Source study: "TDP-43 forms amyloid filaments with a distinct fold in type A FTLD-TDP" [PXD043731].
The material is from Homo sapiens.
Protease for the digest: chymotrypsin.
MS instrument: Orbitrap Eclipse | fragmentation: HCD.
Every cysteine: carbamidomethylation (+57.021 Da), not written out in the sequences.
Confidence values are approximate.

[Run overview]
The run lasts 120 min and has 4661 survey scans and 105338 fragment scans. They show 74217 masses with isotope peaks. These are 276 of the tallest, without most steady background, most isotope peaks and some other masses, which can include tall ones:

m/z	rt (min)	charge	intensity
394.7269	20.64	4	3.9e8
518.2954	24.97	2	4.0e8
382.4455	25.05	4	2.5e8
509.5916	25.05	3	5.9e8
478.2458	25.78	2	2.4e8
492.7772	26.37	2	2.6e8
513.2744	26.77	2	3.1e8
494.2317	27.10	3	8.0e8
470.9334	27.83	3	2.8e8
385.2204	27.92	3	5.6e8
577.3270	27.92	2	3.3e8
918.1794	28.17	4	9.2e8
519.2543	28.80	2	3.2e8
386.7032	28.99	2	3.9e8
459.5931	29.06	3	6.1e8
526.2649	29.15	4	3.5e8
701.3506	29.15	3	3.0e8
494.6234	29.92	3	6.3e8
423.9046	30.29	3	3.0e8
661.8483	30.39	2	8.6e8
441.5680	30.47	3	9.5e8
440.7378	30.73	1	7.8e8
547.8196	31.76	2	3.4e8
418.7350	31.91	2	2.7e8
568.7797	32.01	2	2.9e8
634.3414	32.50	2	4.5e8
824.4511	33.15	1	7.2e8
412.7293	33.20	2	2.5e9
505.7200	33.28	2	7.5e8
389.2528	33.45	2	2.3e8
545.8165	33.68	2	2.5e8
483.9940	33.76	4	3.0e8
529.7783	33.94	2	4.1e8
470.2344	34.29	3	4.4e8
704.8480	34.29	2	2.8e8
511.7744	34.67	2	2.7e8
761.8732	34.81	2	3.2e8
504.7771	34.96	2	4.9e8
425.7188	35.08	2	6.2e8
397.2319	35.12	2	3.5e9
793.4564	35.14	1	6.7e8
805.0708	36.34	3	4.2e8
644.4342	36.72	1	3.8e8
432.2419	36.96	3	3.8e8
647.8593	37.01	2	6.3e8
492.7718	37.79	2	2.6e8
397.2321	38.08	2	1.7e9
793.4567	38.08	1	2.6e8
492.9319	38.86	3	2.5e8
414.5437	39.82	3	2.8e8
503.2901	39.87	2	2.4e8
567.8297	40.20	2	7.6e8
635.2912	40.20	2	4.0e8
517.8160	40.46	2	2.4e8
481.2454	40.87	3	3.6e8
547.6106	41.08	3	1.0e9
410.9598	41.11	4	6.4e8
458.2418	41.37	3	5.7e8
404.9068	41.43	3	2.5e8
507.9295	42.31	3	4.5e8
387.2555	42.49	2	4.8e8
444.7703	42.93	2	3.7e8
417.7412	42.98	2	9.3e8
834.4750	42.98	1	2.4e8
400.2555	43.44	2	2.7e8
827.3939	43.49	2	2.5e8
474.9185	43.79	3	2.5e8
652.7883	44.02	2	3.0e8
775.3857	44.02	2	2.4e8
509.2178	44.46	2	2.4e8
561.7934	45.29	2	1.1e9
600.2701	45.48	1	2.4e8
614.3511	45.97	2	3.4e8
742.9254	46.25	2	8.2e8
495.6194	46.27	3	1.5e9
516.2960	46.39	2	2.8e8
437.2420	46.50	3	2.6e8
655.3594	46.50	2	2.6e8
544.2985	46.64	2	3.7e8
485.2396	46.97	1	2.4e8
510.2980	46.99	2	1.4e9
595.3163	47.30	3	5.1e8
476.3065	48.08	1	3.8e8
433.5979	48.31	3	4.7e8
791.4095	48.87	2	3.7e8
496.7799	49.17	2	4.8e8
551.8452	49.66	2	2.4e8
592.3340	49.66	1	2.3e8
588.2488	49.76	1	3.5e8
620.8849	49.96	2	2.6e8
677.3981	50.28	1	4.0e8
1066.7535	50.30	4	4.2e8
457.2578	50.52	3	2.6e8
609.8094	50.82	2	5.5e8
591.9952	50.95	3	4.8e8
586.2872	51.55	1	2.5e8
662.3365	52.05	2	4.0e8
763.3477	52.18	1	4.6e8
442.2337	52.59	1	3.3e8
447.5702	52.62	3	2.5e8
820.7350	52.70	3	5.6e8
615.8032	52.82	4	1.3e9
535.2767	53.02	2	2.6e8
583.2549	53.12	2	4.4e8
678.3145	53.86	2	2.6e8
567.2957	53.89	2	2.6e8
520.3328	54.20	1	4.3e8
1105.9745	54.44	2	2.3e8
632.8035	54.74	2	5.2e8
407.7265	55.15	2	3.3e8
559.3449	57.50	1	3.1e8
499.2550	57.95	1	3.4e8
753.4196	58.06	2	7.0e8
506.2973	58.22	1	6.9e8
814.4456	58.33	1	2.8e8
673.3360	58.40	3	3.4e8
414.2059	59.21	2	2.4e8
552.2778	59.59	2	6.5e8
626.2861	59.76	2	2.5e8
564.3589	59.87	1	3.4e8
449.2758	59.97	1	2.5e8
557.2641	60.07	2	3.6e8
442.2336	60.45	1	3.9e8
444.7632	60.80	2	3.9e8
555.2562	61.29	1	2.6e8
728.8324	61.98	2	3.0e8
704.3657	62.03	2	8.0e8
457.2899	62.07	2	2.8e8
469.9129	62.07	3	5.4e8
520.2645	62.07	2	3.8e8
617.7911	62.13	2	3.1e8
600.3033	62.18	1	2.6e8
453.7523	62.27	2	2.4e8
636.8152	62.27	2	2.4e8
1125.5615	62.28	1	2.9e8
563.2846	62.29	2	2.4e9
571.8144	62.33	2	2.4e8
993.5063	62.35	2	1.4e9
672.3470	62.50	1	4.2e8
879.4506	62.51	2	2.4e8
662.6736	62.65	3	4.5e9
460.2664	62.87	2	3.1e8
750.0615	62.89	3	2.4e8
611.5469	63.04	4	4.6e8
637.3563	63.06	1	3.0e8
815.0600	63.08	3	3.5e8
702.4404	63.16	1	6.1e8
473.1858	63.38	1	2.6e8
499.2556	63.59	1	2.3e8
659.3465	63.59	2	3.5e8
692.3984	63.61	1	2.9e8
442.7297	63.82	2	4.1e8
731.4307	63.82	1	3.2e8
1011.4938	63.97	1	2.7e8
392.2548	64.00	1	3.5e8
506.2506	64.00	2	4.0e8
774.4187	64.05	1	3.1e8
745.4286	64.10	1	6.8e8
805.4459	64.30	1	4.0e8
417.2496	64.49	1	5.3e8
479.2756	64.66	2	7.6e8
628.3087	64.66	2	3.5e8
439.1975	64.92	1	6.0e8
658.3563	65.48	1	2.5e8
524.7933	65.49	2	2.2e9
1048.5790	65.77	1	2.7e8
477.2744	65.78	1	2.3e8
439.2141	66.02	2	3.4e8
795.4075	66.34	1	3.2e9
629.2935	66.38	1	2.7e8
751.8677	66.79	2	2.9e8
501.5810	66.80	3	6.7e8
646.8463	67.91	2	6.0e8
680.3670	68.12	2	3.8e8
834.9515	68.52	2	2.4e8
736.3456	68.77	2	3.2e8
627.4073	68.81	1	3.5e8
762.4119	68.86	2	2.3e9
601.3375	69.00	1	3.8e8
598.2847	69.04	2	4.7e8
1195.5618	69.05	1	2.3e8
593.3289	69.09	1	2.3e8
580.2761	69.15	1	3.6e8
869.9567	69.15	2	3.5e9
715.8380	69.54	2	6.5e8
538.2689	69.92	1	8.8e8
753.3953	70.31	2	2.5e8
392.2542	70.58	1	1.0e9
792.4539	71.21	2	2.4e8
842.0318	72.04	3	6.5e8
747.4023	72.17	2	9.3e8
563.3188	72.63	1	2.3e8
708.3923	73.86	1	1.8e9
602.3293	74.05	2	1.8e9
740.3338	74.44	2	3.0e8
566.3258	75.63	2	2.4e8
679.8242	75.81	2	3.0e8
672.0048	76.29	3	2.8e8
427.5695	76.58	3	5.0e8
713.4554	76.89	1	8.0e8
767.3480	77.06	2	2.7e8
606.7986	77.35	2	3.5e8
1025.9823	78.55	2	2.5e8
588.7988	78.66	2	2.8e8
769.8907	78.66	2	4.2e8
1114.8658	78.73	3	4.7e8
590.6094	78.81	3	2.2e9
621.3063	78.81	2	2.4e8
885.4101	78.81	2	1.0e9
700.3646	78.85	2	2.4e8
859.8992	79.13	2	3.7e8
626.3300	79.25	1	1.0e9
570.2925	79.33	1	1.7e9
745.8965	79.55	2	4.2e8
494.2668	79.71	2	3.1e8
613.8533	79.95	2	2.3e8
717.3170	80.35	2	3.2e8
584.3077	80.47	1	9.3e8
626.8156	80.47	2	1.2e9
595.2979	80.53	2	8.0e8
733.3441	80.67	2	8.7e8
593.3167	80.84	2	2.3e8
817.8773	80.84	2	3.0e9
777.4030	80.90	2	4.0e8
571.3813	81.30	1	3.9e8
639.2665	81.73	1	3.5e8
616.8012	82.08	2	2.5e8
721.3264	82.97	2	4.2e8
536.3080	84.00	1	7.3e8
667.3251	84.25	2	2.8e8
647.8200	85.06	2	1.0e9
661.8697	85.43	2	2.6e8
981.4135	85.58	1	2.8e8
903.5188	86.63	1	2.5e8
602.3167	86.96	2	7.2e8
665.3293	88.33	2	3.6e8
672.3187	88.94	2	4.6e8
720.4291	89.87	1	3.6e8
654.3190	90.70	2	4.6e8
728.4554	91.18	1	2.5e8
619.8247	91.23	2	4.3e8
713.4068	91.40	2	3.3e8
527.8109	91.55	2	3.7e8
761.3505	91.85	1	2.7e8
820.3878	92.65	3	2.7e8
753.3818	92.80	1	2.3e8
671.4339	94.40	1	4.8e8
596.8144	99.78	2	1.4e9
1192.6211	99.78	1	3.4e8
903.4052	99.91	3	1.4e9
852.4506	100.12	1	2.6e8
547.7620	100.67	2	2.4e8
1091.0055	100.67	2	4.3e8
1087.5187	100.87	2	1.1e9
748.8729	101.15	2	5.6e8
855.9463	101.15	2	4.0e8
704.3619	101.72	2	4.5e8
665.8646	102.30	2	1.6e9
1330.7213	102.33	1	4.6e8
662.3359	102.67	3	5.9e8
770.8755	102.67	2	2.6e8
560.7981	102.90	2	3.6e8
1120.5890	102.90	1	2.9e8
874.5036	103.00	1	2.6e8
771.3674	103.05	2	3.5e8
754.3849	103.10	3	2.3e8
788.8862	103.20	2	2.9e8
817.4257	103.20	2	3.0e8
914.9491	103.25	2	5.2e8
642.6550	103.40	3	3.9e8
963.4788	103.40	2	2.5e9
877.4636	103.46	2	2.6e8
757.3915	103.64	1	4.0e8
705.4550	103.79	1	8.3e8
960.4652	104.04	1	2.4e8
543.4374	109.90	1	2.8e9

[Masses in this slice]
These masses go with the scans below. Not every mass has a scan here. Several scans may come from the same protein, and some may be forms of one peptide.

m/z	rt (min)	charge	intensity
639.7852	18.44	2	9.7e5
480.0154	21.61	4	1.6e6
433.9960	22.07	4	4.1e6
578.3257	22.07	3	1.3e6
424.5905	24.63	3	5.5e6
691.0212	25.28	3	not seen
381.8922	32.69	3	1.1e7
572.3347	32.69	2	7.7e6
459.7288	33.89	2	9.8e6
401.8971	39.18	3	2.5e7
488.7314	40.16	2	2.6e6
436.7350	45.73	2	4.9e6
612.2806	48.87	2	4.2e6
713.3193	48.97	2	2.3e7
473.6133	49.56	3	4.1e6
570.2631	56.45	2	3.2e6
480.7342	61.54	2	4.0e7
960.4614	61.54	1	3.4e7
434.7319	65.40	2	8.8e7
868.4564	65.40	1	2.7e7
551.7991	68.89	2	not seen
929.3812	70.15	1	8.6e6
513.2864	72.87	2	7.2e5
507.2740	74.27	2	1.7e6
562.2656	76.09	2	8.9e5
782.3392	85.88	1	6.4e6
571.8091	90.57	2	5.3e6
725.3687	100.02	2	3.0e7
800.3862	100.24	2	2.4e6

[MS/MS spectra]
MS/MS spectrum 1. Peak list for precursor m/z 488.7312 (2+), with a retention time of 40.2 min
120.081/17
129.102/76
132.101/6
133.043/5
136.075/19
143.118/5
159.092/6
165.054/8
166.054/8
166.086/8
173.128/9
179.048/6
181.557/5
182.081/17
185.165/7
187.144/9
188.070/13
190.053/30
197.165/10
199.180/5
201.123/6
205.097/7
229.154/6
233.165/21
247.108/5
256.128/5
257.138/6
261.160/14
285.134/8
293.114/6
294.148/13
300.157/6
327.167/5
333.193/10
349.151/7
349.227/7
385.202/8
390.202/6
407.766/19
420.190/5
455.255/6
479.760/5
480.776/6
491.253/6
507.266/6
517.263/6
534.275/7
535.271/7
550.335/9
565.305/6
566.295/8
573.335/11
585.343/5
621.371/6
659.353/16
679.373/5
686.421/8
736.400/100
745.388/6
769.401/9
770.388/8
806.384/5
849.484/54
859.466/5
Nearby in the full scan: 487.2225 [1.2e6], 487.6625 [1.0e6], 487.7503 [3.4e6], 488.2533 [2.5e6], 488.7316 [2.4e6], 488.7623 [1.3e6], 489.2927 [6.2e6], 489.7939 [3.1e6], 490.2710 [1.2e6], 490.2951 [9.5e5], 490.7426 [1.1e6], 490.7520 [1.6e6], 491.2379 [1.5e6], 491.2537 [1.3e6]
Top candidate: [Acetyl]-M[Oxidation]QPASAKW (confidence 90%)
Assignments:
190.053: b1
659.353: y6
333.193: y2
769.401: y7-H2O
770.388: y7-NH3
385.202: y7-H2O(2+)
205.097: y1
159.092: imm(W)

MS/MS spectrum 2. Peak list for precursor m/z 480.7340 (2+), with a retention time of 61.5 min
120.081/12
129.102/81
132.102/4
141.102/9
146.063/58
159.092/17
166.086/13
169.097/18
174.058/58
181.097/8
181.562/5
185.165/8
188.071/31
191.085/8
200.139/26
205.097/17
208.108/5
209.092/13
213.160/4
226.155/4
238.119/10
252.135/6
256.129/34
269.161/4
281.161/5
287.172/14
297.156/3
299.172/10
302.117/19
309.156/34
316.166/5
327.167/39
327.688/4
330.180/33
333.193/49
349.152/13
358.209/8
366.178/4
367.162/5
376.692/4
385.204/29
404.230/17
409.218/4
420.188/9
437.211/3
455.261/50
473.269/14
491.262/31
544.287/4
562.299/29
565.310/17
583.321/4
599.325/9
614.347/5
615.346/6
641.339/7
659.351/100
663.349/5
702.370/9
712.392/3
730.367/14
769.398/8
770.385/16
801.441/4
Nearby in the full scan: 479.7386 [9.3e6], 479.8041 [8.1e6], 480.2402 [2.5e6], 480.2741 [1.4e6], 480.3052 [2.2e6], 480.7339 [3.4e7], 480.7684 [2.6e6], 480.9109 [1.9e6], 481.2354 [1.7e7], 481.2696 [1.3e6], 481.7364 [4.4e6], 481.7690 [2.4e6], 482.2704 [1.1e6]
Against scan 1, this peptide measures about 15.99 Da lighter. Recurring here: that scan's y1, y2 and y6. Shifted by that mass: that scan's b1 to 174.058.
Top candidate: [Acetyl]-MQPASAKW (confidence 99%)
Assignments:
659.351: y6
146.063: a1
174.058: b1
455.261: internal PASAK
333.193: y2
327.167: internal PASA
256.129: internal PAS
330.180: y6(2+)
491.262: y4
562.299: y5
385.204: y7-H2O(2+)
200.139: internal AK
302.117: b2
169.097: internal PA
404.230: y3
205.097: y1
159.092: imm(W)
770.385: y7-NH3
287.172: internal SAK
238.119: internal PAS-H2O
141.102: internal PA-CO
358.209: internal ASAK
769.398: y7-H2O
641.339: y6-H2O
316.166: y2-NH3
269.161: internal SAK-H2O
544.287: y5-H2O
297.156: internal QPA

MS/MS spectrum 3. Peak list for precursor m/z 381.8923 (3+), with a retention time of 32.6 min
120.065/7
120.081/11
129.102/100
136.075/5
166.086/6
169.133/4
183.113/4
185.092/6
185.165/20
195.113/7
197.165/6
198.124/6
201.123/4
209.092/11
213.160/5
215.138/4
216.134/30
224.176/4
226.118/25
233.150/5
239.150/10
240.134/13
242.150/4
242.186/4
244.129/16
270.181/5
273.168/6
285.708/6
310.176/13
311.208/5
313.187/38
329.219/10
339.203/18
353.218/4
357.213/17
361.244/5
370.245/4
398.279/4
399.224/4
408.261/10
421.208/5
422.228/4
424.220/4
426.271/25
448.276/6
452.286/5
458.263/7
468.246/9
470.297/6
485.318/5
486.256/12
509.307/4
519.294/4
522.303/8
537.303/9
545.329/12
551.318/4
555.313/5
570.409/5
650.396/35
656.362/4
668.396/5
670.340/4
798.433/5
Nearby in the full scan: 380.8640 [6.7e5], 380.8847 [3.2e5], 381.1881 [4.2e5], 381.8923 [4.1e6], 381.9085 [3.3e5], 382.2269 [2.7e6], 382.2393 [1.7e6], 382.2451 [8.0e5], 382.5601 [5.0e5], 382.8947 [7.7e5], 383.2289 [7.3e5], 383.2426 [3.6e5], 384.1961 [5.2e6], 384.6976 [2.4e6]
Top candidate: LDKLEPSKIT (confidence 99%)
Assignments:
339.203: b3-H2O
357.213: b3
545.329: y5
329.219: a3
120.065: y1
470.297: b4
448.276: y4
273.168: y5(2+)
361.244: y3
233.150: y2
452.286: b4-H2O
201.123: a2
215.138: y2-H2O
656.362: y6-H2O

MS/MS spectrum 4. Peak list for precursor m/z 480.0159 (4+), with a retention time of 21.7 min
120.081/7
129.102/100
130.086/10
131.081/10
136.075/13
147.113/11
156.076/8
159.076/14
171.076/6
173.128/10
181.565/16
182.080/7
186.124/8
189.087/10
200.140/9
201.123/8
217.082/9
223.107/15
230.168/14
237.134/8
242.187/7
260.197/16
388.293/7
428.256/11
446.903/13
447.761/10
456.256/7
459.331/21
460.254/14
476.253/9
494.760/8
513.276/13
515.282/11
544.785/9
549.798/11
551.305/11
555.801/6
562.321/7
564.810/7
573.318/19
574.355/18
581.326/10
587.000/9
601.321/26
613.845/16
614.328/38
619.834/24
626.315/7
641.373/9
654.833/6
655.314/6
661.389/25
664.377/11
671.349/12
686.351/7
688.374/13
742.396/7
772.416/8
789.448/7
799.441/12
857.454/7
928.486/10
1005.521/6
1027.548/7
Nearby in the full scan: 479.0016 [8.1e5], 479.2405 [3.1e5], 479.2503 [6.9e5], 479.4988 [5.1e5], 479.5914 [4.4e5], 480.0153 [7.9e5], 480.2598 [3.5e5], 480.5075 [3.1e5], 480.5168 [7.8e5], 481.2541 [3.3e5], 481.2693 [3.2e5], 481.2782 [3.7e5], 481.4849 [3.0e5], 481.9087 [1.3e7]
Top candidate: GTIRADGKISEQSDAKLK (confidence 99%)
Assignments:
129.102: y1-H2O
614.328: b6
661.389: y6
619.834: b12-H2O(2+)
459.331: y4
574.355: y5
260.197: y2
230.168: y4(2+)
159.076: b2
799.441: b8
671.349: b7
147.113: y1
428.256: b4
447.761: b9-H2O(2+)
130.086: y1-NH3
131.081: a2
587.000: y16(3+)
772.416: y7-NH3
242.187: y2-H2O
456.256: internal IRAD
388.293: y3
564.810: b11(2+)
789.448: y7
555.801: b11-H2O(2+)
1005.521: y9

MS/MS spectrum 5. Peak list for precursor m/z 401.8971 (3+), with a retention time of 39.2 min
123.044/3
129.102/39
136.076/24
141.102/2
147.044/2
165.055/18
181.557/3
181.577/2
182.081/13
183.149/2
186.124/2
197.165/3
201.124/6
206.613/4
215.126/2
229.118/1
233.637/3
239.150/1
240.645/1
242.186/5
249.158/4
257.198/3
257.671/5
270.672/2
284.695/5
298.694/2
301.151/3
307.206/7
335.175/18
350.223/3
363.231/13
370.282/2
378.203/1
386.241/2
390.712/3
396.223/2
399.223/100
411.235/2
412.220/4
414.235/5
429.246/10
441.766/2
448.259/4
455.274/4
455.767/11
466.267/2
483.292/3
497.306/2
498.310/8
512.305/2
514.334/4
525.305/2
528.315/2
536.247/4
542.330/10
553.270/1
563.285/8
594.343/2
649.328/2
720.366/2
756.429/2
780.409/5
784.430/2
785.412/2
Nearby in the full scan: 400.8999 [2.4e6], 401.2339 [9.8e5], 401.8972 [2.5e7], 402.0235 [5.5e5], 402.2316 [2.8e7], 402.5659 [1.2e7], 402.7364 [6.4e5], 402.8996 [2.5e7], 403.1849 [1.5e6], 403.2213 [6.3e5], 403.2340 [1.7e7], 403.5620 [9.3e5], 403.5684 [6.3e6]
Top candidate: KKGDIVDIKGM (confidence 99%)
Assignments:
129.102: b2(2+)
335.175: y3
429.246: b4
542.330: b5
563.285: y5
414.235: internal KGDI
412.220: b4-NH3
448.259: y4
206.613: b4-NH3(2+)
514.334: a5
301.151: internal KGD
257.198: b2
215.126: b4(2+)
396.223: precursor-NH3(3+)
411.235: b4-H2O
525.305: b5-NH3
756.429: b7

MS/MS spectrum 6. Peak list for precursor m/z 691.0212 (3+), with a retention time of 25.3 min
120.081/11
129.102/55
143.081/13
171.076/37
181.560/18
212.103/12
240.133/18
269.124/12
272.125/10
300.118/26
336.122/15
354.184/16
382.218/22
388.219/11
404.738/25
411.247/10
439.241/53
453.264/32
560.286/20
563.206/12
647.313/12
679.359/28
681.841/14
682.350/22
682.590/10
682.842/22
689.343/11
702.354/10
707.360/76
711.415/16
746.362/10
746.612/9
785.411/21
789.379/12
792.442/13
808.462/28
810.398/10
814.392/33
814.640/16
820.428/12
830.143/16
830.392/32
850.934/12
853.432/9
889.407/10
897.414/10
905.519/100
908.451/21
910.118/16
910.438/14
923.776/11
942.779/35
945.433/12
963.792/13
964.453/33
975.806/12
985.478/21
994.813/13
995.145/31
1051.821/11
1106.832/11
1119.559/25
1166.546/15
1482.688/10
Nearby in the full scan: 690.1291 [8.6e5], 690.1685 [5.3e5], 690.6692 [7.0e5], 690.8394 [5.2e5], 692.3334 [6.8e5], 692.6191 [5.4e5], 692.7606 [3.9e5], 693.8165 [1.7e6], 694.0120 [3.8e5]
Top candidate: KQNMGPSGQTHPPPQTLPR (confidence 90%)
Assignments:
905.519: y8
453.264: y8(2+)
808.462: y7
404.738: y7(2+)
785.411: y15(2+)
240.133: b2-NH3
711.415: y6
1166.546: b11
850.934: y16(2+)
120.081: b2-H2O(2+)

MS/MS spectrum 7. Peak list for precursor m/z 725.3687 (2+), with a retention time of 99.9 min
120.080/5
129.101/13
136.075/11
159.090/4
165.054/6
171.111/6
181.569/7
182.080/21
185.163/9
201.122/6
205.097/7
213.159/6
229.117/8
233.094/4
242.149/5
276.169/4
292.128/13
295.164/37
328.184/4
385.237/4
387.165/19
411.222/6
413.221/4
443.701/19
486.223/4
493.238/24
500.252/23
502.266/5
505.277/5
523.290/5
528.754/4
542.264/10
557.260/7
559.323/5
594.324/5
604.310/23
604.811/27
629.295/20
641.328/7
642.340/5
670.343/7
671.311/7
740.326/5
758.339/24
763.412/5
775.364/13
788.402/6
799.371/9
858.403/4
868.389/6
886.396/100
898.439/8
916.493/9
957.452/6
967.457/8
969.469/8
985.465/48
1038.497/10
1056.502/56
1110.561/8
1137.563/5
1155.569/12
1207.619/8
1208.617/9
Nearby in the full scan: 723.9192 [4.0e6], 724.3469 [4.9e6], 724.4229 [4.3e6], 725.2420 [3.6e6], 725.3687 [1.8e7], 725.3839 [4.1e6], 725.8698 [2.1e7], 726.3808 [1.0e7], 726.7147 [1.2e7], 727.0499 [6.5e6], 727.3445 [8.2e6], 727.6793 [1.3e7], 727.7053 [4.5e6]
Top candidate: SPMAIEEQVAVIY (confidence 98%)
Assignments:
886.396: b8
1056.502: b10
985.465: b9
295.164: y2
758.339: b7
500.252: b5
182.080: y1
629.295: b6
387.165: b4
1155.569: b11
136.075: imm(Y)
542.264: internal PMAIE
1038.497: b10-H2O
185.163: internal VI-CO
967.457: b9-H2O
868.389: b8-H2O
213.159: internal VI
171.111: internal VA
740.326: b7-H2O
1137.563: b11-H2O
413.221: internal PMAI
858.403: a8

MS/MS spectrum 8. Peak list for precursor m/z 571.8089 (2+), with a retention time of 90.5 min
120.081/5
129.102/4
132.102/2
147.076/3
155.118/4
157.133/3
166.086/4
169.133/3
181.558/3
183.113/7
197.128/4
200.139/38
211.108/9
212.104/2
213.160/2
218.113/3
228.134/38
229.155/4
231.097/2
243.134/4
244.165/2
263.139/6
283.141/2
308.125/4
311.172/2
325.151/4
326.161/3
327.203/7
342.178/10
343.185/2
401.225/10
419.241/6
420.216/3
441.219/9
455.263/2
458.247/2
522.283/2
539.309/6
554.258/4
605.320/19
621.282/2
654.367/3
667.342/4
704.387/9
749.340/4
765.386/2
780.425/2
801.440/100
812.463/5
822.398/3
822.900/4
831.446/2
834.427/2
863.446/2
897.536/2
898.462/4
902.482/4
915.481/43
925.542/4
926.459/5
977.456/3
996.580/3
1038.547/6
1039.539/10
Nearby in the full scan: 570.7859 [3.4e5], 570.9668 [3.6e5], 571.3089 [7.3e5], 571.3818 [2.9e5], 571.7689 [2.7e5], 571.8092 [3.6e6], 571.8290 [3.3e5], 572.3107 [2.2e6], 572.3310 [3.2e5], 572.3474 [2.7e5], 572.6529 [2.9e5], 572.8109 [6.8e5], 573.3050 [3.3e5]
Top candidate: NLNPVWRPF (confidence 99%)
Assignments:
801.440: y6
915.481: y7
200.139: a2
228.134: b2
605.320: y4
342.178: b3
401.225: y6(2+)
211.108: b2-NH3
704.387: y5
419.241: y3
263.139: y2
539.309: internal PVWR
120.081: imm(F)
325.151: b3-NH3
197.128: internal PV
166.086: y1
898.462: y7-NH3
169.133: internal PV-CO
311.172: internal NPV
863.446: b7-NH3
458.247: y7(2+)
343.185: internal WR
212.104: internal NP

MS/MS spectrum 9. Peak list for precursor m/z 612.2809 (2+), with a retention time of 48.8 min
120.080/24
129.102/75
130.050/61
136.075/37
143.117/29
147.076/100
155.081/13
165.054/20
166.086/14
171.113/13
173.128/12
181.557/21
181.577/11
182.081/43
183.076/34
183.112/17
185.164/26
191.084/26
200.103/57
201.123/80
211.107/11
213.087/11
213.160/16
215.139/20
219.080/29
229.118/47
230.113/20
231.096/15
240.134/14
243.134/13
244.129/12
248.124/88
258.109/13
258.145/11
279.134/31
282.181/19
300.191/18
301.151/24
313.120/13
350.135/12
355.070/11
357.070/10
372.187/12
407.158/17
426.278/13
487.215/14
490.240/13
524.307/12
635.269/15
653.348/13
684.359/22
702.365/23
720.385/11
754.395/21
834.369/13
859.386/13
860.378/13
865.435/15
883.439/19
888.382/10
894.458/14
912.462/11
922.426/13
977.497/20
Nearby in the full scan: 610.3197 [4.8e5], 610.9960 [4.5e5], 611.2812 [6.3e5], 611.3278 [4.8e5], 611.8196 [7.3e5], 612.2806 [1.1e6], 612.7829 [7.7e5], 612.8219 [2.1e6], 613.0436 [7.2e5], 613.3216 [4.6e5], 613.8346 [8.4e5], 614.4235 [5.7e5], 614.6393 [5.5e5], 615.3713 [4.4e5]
Top candidate: AQFGSDLDAATQ (confidence 90%)
Assignments:
147.076: y1
248.124: y2
130.050: y1-NH3
200.103: b2
183.076: b2-NH3
120.080: imm(F)
301.151: y3-H2O
230.113: y2-H2O
407.158: internal FGSD
231.096: y2-NH3
487.215: y5-H2O
834.369: b8
258.109: internal DAA
859.386: y9-H2O
860.378: y9-NH3
244.129: internal AAT
372.187: y4-H2O
888.382: b9-NH3

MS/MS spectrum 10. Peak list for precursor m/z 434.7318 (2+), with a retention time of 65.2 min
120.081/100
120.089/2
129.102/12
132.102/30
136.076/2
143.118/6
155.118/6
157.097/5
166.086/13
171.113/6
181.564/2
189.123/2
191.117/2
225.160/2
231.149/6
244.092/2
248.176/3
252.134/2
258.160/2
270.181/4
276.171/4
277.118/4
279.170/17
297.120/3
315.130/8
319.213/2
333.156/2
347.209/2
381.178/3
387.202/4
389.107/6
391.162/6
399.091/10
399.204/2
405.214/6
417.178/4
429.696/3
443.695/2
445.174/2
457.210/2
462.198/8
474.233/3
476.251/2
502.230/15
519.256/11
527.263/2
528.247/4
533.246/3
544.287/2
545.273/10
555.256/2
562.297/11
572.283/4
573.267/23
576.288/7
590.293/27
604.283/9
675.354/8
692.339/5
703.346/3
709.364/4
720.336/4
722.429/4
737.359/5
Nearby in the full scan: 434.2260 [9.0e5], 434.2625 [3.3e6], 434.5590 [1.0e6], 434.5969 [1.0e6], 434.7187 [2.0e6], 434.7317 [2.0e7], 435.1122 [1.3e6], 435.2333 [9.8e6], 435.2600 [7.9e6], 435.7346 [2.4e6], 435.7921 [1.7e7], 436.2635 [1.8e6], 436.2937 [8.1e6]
Top candidate: KFENAFL (confidence 99%)
Assignments:
120.081: imm(F)
132.102: y1
590.293: b5
573.267: b5-NH3
279.170: y2
502.230: b4-NH3
519.256: b4
562.297: a5
315.130: internal ENA
462.198: internal FENA
405.214: b3
391.162: internal FEN
737.359: b6
277.118: internal FE
720.336: b6-NH3
572.283: b5-H2O
709.364: a6
276.171: b2
387.202: b3-H2O
297.120: internal ENA-H2O
248.176: a2
333.156: internal NAF
244.092: internal EN
258.160: b2-H2O

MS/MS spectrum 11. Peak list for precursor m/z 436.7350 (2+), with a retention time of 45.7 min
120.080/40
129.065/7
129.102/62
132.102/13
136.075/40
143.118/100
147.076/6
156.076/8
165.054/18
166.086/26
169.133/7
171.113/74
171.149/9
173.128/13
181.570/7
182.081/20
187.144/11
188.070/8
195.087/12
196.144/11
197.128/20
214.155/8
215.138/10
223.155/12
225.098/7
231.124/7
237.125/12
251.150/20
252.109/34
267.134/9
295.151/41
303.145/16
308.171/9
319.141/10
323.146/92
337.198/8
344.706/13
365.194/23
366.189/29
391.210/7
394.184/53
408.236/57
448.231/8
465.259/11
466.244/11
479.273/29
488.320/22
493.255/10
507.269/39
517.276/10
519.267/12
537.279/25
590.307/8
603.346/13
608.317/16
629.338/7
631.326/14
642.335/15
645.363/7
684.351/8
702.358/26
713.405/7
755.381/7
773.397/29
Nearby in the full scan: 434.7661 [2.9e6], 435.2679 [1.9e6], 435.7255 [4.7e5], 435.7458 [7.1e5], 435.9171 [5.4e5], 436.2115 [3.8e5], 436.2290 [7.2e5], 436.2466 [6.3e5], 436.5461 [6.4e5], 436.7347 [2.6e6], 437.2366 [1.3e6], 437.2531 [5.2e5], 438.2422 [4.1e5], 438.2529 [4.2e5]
Top candidate: VAAGGHITF (confidence 99%)
Assignments:
143.118: a2
323.146: internal AGGH
171.113: b2
120.080: imm(F)
252.109: internal GGH
773.397: y8
702.358: y7
166.086: y1
365.194: internal GGHI
631.326: y6
465.259: a6
493.255: b6
517.276: y4
267.134: y2
308.171: internal GHI
684.351: y7-H2O
214.155: a3
755.381: y8-H2O

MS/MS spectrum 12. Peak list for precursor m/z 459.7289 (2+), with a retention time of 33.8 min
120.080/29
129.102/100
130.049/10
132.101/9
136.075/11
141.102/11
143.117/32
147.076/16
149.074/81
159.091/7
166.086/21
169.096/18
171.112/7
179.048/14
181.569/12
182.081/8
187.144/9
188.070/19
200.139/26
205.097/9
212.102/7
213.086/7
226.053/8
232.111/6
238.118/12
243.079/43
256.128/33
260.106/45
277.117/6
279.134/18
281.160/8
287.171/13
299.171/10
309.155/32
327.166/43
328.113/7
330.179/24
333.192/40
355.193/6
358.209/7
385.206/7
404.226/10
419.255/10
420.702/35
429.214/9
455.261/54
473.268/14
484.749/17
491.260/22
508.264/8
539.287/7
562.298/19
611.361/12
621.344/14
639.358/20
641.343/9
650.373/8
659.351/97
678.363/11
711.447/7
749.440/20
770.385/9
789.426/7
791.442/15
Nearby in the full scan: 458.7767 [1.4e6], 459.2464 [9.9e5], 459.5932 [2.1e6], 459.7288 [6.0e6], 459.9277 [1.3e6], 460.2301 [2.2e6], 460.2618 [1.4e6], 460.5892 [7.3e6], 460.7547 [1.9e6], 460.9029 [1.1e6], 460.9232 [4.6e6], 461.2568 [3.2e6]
Relative to scan 2, this peptide measures about 42.01 Da lighter. The peaks in common include scan 2's y1, y2, y3, y4, y5, y6 and y6(2+). Moved by the same mass: that scan's b2 to 260.106.
Top candidate: MQPASAKW (confidence 99%)
Assignments:
659.351: y6
455.261: internal PASAK
260.106: b2
243.079: b2-NH3
327.166: internal PASA
333.192: y2
256.128: internal PAS
330.179: y6(2+)
491.260: y4
562.298: y5
287.171: internal SAK
238.118: internal PAS-H2O
404.226: y3
205.097: y1
770.385: y7-NH3
641.343: y6-H2O
159.091: imm(W)
385.206: y7-H2O(2+)
358.209: internal ASAK
232.111: a2

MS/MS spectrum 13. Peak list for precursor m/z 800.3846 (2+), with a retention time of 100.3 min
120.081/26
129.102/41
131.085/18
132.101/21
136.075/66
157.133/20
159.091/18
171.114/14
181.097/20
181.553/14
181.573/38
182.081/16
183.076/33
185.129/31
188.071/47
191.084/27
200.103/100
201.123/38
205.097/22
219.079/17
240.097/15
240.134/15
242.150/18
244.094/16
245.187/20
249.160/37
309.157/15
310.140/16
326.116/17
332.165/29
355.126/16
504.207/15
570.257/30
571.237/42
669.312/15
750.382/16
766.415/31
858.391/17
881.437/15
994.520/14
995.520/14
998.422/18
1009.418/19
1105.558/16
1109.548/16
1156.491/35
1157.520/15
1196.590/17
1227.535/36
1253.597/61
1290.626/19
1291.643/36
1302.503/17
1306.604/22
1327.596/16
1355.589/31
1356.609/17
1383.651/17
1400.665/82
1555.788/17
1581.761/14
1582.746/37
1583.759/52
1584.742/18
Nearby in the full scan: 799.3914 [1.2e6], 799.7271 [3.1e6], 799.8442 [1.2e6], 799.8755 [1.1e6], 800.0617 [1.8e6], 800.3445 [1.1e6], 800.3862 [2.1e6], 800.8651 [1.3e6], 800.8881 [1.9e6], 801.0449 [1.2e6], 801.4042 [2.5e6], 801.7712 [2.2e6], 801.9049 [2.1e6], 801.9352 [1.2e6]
Top candidate: AQFGSDLDAATQQLL, carrying a sodium ion in place of a proton (+21.982 Da) at an undetermined site (confidence 90%)
Assignments:
200.103: b2
1400.665: y13
1253.597: y12
1227.535: b12
183.076: b2-NH3
1355.589: b13
120.081: imm(F)
132.101: y1
245.187: y2
998.422: b10
1196.590: y11
1383.651: y13-NH3
1109.548: y10
1327.596: a13
881.437: y8
995.520: y9 M+1
994.520: y9

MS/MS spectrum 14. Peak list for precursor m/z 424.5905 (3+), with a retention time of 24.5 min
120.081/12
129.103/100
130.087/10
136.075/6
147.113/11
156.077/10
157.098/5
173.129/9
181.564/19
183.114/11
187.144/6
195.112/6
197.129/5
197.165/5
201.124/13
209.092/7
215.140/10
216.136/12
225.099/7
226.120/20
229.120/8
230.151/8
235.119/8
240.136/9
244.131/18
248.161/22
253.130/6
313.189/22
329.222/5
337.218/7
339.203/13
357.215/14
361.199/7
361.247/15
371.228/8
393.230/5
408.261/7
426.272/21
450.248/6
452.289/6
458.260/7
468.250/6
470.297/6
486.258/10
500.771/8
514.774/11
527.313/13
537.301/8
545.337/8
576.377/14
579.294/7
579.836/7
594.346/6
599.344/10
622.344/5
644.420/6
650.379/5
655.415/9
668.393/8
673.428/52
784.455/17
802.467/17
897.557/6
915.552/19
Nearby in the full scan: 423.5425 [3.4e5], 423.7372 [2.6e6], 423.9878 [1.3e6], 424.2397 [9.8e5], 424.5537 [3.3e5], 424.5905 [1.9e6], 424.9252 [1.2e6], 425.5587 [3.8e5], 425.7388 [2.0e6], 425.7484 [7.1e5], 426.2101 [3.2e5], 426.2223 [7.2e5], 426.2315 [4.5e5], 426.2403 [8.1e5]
Relative to scan 3, the neutral mass is about 128.09 Da heavier. The peaks in common include that scan's b3 and b4. Moved by the same mass, divided by the ion's charge: scan 3's y1 to 248.161 (y2 here), y2 to 361.247 (y3 here), y4 to 576.377 (y5 here), y5 to 673.428 (y6 here), y5(2+) to 337.218 (y6(2+) here).
Top candidate: LDKLEPSKITK (confidence 99%)
Assignments:
129.103: y1-H2O
673.428: y6
313.189: internal PSK
248.161: y2
426.272: internal PSKI
915.552: y8
784.455: y7-H2O
802.467: y7
361.247: y3
357.215: b3
576.377: y5
339.203: b3-H2O
201.124: a2
147.113: y1
130.087: y1-NH3
599.344: b5
486.258: internal DKLE
655.415: y6-H2O
371.228: internal KLE
230.151: y2-H2O
229.120: b2
337.218: y6(2+)
579.836: y10(2+)
470.297: b4
452.289: b4-H2O
329.222: a3
393.230: y7-NH3(2+)

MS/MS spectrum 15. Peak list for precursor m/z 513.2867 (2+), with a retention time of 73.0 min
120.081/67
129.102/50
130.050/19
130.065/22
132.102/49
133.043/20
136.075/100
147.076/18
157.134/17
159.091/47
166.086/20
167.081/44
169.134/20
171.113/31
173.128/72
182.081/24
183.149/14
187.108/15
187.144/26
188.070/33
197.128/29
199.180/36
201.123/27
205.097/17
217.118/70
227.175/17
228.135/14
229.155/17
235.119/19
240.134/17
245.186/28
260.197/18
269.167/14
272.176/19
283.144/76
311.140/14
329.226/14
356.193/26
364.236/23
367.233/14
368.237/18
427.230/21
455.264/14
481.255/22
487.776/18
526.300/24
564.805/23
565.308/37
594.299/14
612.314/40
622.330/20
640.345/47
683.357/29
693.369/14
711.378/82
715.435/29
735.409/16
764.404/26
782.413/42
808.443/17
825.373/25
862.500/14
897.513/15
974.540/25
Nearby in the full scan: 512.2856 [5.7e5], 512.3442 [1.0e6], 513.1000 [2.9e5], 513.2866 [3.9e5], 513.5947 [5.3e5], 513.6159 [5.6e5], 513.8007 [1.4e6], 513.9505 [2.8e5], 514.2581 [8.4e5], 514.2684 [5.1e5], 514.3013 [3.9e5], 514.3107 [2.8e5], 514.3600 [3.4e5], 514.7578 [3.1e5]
Top candidate: YFEVVQKL (confidence 95%)
Assignments:
136.075: imm(Y)
283.144: a2
120.081: imm(F)
132.102: y1
715.435: y6
260.197: y2
311.140: b2
862.500: y7

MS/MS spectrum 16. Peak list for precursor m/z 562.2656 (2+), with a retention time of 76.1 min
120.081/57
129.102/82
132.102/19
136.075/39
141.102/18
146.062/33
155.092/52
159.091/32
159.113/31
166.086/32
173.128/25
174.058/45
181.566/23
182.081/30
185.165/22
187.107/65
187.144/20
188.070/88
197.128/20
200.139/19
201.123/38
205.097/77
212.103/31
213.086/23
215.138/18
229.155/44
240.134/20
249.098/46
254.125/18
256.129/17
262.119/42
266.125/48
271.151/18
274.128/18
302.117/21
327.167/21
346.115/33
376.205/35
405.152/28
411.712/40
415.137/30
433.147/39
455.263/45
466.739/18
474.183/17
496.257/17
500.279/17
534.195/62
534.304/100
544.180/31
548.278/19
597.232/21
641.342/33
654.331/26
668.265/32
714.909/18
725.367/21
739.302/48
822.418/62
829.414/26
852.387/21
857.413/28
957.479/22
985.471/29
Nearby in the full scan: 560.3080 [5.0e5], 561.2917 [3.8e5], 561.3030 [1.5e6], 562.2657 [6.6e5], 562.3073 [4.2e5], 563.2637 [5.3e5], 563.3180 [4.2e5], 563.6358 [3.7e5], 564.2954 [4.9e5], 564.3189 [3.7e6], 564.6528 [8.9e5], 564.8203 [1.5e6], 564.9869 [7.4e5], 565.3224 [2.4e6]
Compared with scan 2, the neutral mass is about 163.06 Da heavier. Recurring here: scan 2's b1 and b2. Moved by the same mass, divided by the ion's charge: that scan's y2 to 496.257 (y3 here), y4 to 654.331 (y5 here), y5 to 725.367 (y6 here), y6 to 822.418 (y7 here), y6(2+) to 411.712 (y7(2+) here).
Top candidate: [Acetyl]-MQPASAKWY (confidence 99%)
Assignments:
822.418: y7
174.058: b1
411.712: y7(2+)
136.075: imm(Y)
146.062: a1
159.091: imm(W)
182.081: y1
654.331: y5
725.367: y6
302.117: b2
466.739: y8-H2O(2+)
496.257: y3

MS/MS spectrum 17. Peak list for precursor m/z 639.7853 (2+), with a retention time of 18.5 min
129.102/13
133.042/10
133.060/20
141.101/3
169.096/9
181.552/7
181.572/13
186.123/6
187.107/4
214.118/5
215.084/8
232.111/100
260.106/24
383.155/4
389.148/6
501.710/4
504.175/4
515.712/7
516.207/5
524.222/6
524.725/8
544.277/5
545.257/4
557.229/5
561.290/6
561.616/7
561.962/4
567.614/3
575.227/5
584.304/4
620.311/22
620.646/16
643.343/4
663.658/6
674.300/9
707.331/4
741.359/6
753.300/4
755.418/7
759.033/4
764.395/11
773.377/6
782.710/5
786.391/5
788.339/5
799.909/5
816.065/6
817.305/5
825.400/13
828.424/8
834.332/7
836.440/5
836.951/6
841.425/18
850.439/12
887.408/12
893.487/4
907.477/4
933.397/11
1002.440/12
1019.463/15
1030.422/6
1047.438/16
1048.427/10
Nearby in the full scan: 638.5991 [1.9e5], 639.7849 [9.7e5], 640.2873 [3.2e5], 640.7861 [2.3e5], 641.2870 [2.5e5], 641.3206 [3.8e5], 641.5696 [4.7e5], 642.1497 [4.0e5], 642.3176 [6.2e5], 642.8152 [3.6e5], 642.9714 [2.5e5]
Top candidate: CVEDSKDVNVN (confidence 99%)
Assignments:
232.111: a2
260.106: b2
133.060: y1
1047.438: b9
1019.463: y9
1002.440: y9-NH3
933.397: b8
133.042: a1
524.725: b9(2+) M+1
834.332: b7
515.712: b9-NH3(2+)
524.222: b9(2+)
1030.422: b9-NH3
389.148: b3
214.118: y2-H2O
817.305: b7-NH3
504.175: b4

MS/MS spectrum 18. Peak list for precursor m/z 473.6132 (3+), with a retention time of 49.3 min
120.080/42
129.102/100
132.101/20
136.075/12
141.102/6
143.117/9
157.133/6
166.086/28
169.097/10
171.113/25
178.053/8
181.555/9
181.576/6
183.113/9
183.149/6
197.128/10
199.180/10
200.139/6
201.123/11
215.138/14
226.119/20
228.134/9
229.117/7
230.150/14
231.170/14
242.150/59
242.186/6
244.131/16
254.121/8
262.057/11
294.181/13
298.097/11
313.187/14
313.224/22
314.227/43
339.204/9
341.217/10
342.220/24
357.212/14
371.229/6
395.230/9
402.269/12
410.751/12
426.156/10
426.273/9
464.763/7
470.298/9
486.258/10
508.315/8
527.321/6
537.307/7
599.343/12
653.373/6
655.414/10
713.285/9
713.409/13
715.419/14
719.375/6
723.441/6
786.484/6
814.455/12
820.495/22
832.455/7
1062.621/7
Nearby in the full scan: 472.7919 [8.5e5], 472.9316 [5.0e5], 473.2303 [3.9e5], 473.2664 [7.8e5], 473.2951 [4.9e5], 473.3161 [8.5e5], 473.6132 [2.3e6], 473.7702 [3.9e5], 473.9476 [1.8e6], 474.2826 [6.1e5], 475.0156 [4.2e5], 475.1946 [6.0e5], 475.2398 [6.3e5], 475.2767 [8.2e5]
Relative to scan 14, this peptide measures about 147.07 Da heavier. Recurring here: that scan's b2, b3, b4 and b5. Shifted by that mass: that scan's y1 to 294.181 (y2 here), y2 to 395.230 (y3 here), y3 to 508.315 (y4 here), y5 to 723.441 (y6 here), y6 to 820.495 (y7 here).
Top candidate: LDKLEPSKITKF (confidence 99%)
Assignments:
120.080: imm(F)
166.086: y1
820.495: y7
357.212: b3
313.187: internal PSK
294.181: y2
599.343: b5
410.751: y7(2+)
201.123: a2
486.258: internal DKLE
655.414: internal PSKITK
426.273: internal PSKI
470.298: b4
339.204: b3-H2O
395.230: y3
508.315: y4
229.117: b2
1062.621: y9
723.441: y6
527.321: internal PSKIT
371.229: internal KLE
653.373: y11(2+)

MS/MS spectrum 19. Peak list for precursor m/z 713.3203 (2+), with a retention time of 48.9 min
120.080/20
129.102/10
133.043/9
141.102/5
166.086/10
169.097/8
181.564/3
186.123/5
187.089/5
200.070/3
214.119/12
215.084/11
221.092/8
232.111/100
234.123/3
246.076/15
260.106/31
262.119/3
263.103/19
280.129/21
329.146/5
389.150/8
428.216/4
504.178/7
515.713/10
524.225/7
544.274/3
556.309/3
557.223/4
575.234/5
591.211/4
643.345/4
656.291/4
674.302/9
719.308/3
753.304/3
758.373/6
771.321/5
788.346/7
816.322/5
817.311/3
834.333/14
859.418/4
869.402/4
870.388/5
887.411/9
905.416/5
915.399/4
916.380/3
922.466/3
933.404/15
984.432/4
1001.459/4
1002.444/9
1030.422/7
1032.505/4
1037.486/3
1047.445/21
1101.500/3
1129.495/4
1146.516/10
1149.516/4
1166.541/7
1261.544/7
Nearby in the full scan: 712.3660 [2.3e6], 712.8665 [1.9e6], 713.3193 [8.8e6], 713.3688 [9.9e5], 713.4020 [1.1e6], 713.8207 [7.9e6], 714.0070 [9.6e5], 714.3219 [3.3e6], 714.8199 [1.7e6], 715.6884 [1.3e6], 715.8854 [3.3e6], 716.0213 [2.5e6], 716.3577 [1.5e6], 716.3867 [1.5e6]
Relative to scan 17, the neutral mass is about 147.07 Da heavier. The peaks in common include scan 17's b2, b3, b4, b7, b8, b9 and b9(2+). Shifted by that mass: that scan's y1 to 280.129 (y2 here), y9 to 1166.541 (y10 here).
Top candidate: CVEDSKDVNVNF (confidence 99%)
Assignments:
232.111: a2
260.106: b2
1047.445: b9
280.129: y2
120.080: imm(F)
263.103: y2-NH3
933.404: b8
834.333: b7
214.119: internal VN
166.086: y1
515.713: b9-NH3(2+)
1146.516: b10
133.043: a1
389.150: b3
1166.541: y10
1030.422: b9-NH3
524.225: b9(2+)
504.178: b4
329.146: internal DVN
186.123: internal VN-CO
816.322: b7-H2O
591.211: b5
1149.516: y10-NH3
1129.495: b10-NH3
428.216: internal DVNV
915.399: b8-H2O
817.311: b7-NH3
916.380: b8-NH3
262.119: y2-H2O
922.466: y8
719.308: b6
1037.486: y9

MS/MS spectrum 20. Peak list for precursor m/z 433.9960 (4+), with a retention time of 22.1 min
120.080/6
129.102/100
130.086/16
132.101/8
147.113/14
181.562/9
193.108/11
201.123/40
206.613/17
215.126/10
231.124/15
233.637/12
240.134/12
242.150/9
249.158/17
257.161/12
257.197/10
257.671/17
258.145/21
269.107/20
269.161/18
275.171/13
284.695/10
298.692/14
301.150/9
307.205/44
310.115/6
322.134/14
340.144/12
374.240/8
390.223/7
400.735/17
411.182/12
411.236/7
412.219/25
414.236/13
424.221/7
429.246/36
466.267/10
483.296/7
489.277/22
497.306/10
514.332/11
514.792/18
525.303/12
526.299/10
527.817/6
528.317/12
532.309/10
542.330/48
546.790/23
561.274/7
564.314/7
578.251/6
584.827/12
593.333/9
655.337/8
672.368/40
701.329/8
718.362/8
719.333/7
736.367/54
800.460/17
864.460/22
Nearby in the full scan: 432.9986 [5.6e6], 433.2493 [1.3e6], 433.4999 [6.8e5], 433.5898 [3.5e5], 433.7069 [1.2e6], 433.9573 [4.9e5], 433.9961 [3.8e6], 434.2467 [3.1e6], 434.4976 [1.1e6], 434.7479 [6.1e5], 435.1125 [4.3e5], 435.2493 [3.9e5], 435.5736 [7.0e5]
Relative to scan 5, this peptide measures about 529.29 Da heavier. The peaks in common include scan 5's b2, b2(2+), b4, b4(2+) and b5. Moved by the same mass: that scan's y3 to 864.460 (y8 here).
Top candidate: KKGDIVDIKGM[Oxidation]GTVQK (confidence 99%)
Assignments:
129.102: b2(2+)
736.367: y7
542.330: b5
201.123: internal TV
672.368: y7-CH4SO
429.246: b4
412.219: b4-NH3
546.790: y10(2+)
864.460: y8
489.277: y9(2+)
258.145: y2-NH3
514.792: y10-CH4SO(2+)
206.613: b4-NH3(2+)
800.460: y8-CH4SO
130.086: y1-NH3
147.113: y1
275.171: y2
414.236: internal KGDI
525.303: b5-NH3
257.161: y2-H2O
514.332: a5
532.309: y5
257.197: b2
215.126: b4(2+)
301.150: internal KGD
718.362: y7-H2O
374.240: y3
424.221: y8-NH3(2+)
719.333: y7-NH3
411.236: b4-H2O
527.817: b10(2+)

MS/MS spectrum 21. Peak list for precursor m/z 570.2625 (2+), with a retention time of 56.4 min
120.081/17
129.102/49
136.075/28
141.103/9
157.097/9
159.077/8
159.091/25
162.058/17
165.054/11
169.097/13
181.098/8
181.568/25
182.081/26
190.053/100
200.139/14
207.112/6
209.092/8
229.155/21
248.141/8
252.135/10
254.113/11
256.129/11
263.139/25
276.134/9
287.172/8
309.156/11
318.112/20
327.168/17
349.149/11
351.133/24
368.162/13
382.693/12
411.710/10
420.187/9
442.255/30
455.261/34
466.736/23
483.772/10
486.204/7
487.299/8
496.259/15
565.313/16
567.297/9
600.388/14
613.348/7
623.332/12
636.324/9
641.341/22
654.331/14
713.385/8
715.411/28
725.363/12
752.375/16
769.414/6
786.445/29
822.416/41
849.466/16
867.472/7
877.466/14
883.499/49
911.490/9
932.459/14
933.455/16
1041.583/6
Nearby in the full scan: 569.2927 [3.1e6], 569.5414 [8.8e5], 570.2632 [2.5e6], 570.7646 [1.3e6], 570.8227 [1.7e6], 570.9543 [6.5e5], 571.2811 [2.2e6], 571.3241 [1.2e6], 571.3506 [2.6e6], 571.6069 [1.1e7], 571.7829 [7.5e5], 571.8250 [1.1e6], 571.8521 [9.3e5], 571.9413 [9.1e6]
Against scan 16, this peptide measures about 15.99 Da heavier. Shared peaks include scan 16's y1, y3, y5, y6, y7 and y7(2+). Moved by the same mass: scan 16's b1 to 190.053, b2 to 318.112.
Top candidate: [Acetyl]-M[Oxidation]QPASAKWY (confidence 99%)
Assignments:
190.053: b1
822.416: y7
455.261: internal PASAK
136.075: imm(Y)
182.081: y1
159.091: imm(W)
466.736: y8-H2O(2+)
641.341: internal PASAKW
318.112: b2
162.058: a1
327.168: internal PASA
933.455: y8-NH3
496.259: y3
932.459: y8-H2O
654.331: y5
368.162: y2
725.363: y6
254.113: b2-CH4SO
256.129: internal PAS
411.710: y7(2+)
567.297: y4
636.324: y5-H2O
287.172: internal SAK
486.204: b4

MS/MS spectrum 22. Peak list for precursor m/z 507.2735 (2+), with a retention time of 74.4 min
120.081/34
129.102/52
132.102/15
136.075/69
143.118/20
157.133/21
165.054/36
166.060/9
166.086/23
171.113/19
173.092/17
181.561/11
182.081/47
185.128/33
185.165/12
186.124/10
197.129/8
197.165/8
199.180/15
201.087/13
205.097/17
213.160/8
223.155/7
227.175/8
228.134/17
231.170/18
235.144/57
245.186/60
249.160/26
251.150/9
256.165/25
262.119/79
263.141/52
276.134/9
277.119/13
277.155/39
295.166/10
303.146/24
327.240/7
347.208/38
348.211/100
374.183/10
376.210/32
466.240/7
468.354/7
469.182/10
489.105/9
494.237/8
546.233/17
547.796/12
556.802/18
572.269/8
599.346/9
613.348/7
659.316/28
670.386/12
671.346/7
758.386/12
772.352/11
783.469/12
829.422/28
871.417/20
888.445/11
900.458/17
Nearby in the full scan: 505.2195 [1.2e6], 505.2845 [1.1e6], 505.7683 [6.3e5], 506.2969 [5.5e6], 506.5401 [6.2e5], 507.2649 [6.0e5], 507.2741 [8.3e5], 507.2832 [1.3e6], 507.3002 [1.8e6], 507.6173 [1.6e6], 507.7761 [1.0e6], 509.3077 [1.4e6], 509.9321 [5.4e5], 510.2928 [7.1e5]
Top candidate: IAAVLGDAHF (confidence 99%)
Assignments:
120.081: imm(F)
185.128: b2
659.316: y6
829.422: y8
256.165: b3
303.146: y2
166.086: y1
157.133: a2
546.233: y5
900.458: y9
758.386: y7
374.183: y3

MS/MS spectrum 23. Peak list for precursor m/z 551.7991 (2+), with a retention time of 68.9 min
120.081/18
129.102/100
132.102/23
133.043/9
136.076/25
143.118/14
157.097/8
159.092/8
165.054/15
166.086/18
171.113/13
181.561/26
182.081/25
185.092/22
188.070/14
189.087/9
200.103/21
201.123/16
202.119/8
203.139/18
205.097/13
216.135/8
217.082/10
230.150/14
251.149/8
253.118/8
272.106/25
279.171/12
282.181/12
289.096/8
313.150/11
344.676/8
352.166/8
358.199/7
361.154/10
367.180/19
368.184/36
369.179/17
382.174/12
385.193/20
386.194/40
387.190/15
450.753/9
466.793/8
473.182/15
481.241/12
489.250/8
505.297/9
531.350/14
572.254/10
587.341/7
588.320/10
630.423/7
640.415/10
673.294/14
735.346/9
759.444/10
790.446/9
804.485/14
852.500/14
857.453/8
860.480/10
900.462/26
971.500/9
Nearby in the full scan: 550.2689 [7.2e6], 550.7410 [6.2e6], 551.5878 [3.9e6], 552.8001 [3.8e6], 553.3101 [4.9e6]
Top candidate: [Acetyl]-AAQCVTKVAL (confidence 99%)
Assignments:
900.462: b8
132.102: y1
185.092: b2
203.139: y2
473.182: b4
531.350: y5
673.294: b6
313.150: b3
572.254: b5
361.154: internal CVT
133.043: imm(C(cam))
450.753: y8-H2O(2+)
790.446: y7
971.500: b9
157.097: a2
489.250: internal CVTK
630.423: y6

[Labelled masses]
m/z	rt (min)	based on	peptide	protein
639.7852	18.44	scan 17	CVEDSKDVNVN	PTGES3
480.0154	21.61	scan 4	GTIRADGKISEQSDAKLK	ATP5F1A
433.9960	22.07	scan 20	KKGDIVDIKGM[Oxidation]GTVQK	RPL21
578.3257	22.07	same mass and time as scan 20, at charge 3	KKGDIVDIKGM[Oxidation]GTVQK	RPL21
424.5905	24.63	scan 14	LDKLEPSKITK	ATP5F1A
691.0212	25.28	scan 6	KQNMGPSGQTHPPPQTLPR	RBM12
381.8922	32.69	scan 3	LDKLEPSKIT	ATP5F1A
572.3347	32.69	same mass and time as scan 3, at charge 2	LDKLEPSKIT	ATP5F1A
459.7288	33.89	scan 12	MQPASAKW	PTGES3
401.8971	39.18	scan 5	KKGDIVDIKGM	RPL21
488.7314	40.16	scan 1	[Acetyl]-M[Oxidation]QPASAKW	PTGES3
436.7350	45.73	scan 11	VAAGGHITF	RBM12
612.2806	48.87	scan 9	AQFGSDLDAATQ	ATP5F1A
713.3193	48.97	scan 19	CVEDSKDVNVNF	PTGES3
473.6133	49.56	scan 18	LDKLEPSKITKF	ATP5F1A
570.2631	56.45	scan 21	[Acetyl]-M[Oxidation]QPASAKWY	PTGES3
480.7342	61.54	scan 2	[Acetyl]-MQPASAKW	PTGES3
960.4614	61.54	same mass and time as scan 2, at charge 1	[Acetyl]-MQPASAKW	PTGES3
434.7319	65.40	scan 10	KFENAFL	ATP5F1A
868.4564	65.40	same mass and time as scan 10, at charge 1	KFENAFL	ATP5F1A
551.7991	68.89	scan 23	[Acetyl]-AAQCVTKVAL	CPNE3
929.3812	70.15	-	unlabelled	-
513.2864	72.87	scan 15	YFEVVQKL	CPNE3
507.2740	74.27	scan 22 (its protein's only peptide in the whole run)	IAAVLGDAHF	POLG (rests on one peptide)
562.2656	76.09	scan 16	[Acetyl]-MQPASAKWY	PTGES3
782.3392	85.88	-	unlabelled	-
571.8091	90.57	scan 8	NLNPVWRPF	CPNE3
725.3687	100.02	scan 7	SPMAIEEQVAVIY	ATP5F1A
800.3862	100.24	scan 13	AQFGSDLDAATQQLL, carrying a sodium ion in place of a proton (+21.982 Da) at an undetermined site	ATP5F1A

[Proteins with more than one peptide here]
- Scans 1, 2, 12, 16, 17, 19 and 21: 4 peptides of Prostaglandin E synthase 3 (PTGES3, Q15185). These scans cover residues 1-9 and 20-31 of its 160 residues.
- Scans 3, 4, 7, 9, 10, 13, 14 and 18: 8 peptides of ATP synthase F(1) complex subunit alpha, mitochondrial (ATP5F1A, P25705). These scans cover residues 447-461, 477-489, 496-512 and 524-541 of its 553 residues.
- Scans 5 and 20: 2 peptides of Large ribosomal subunit protein eL21 (RPL21, P46778). These scans cover residues 35-50 of its 160 residues.
- Scans 6 and 11: 2 peptides of RNA-binding protein 12 (RBM12, Q9NTZ6). These scans cover residues 383-410 of its 932 residues.
- Scans 8, 15 and 23: 3 peptides of Copine-3 (CPNE3, O75131). These scans cover residues 2-11, 68-75 and 186-194 of its 537 residues.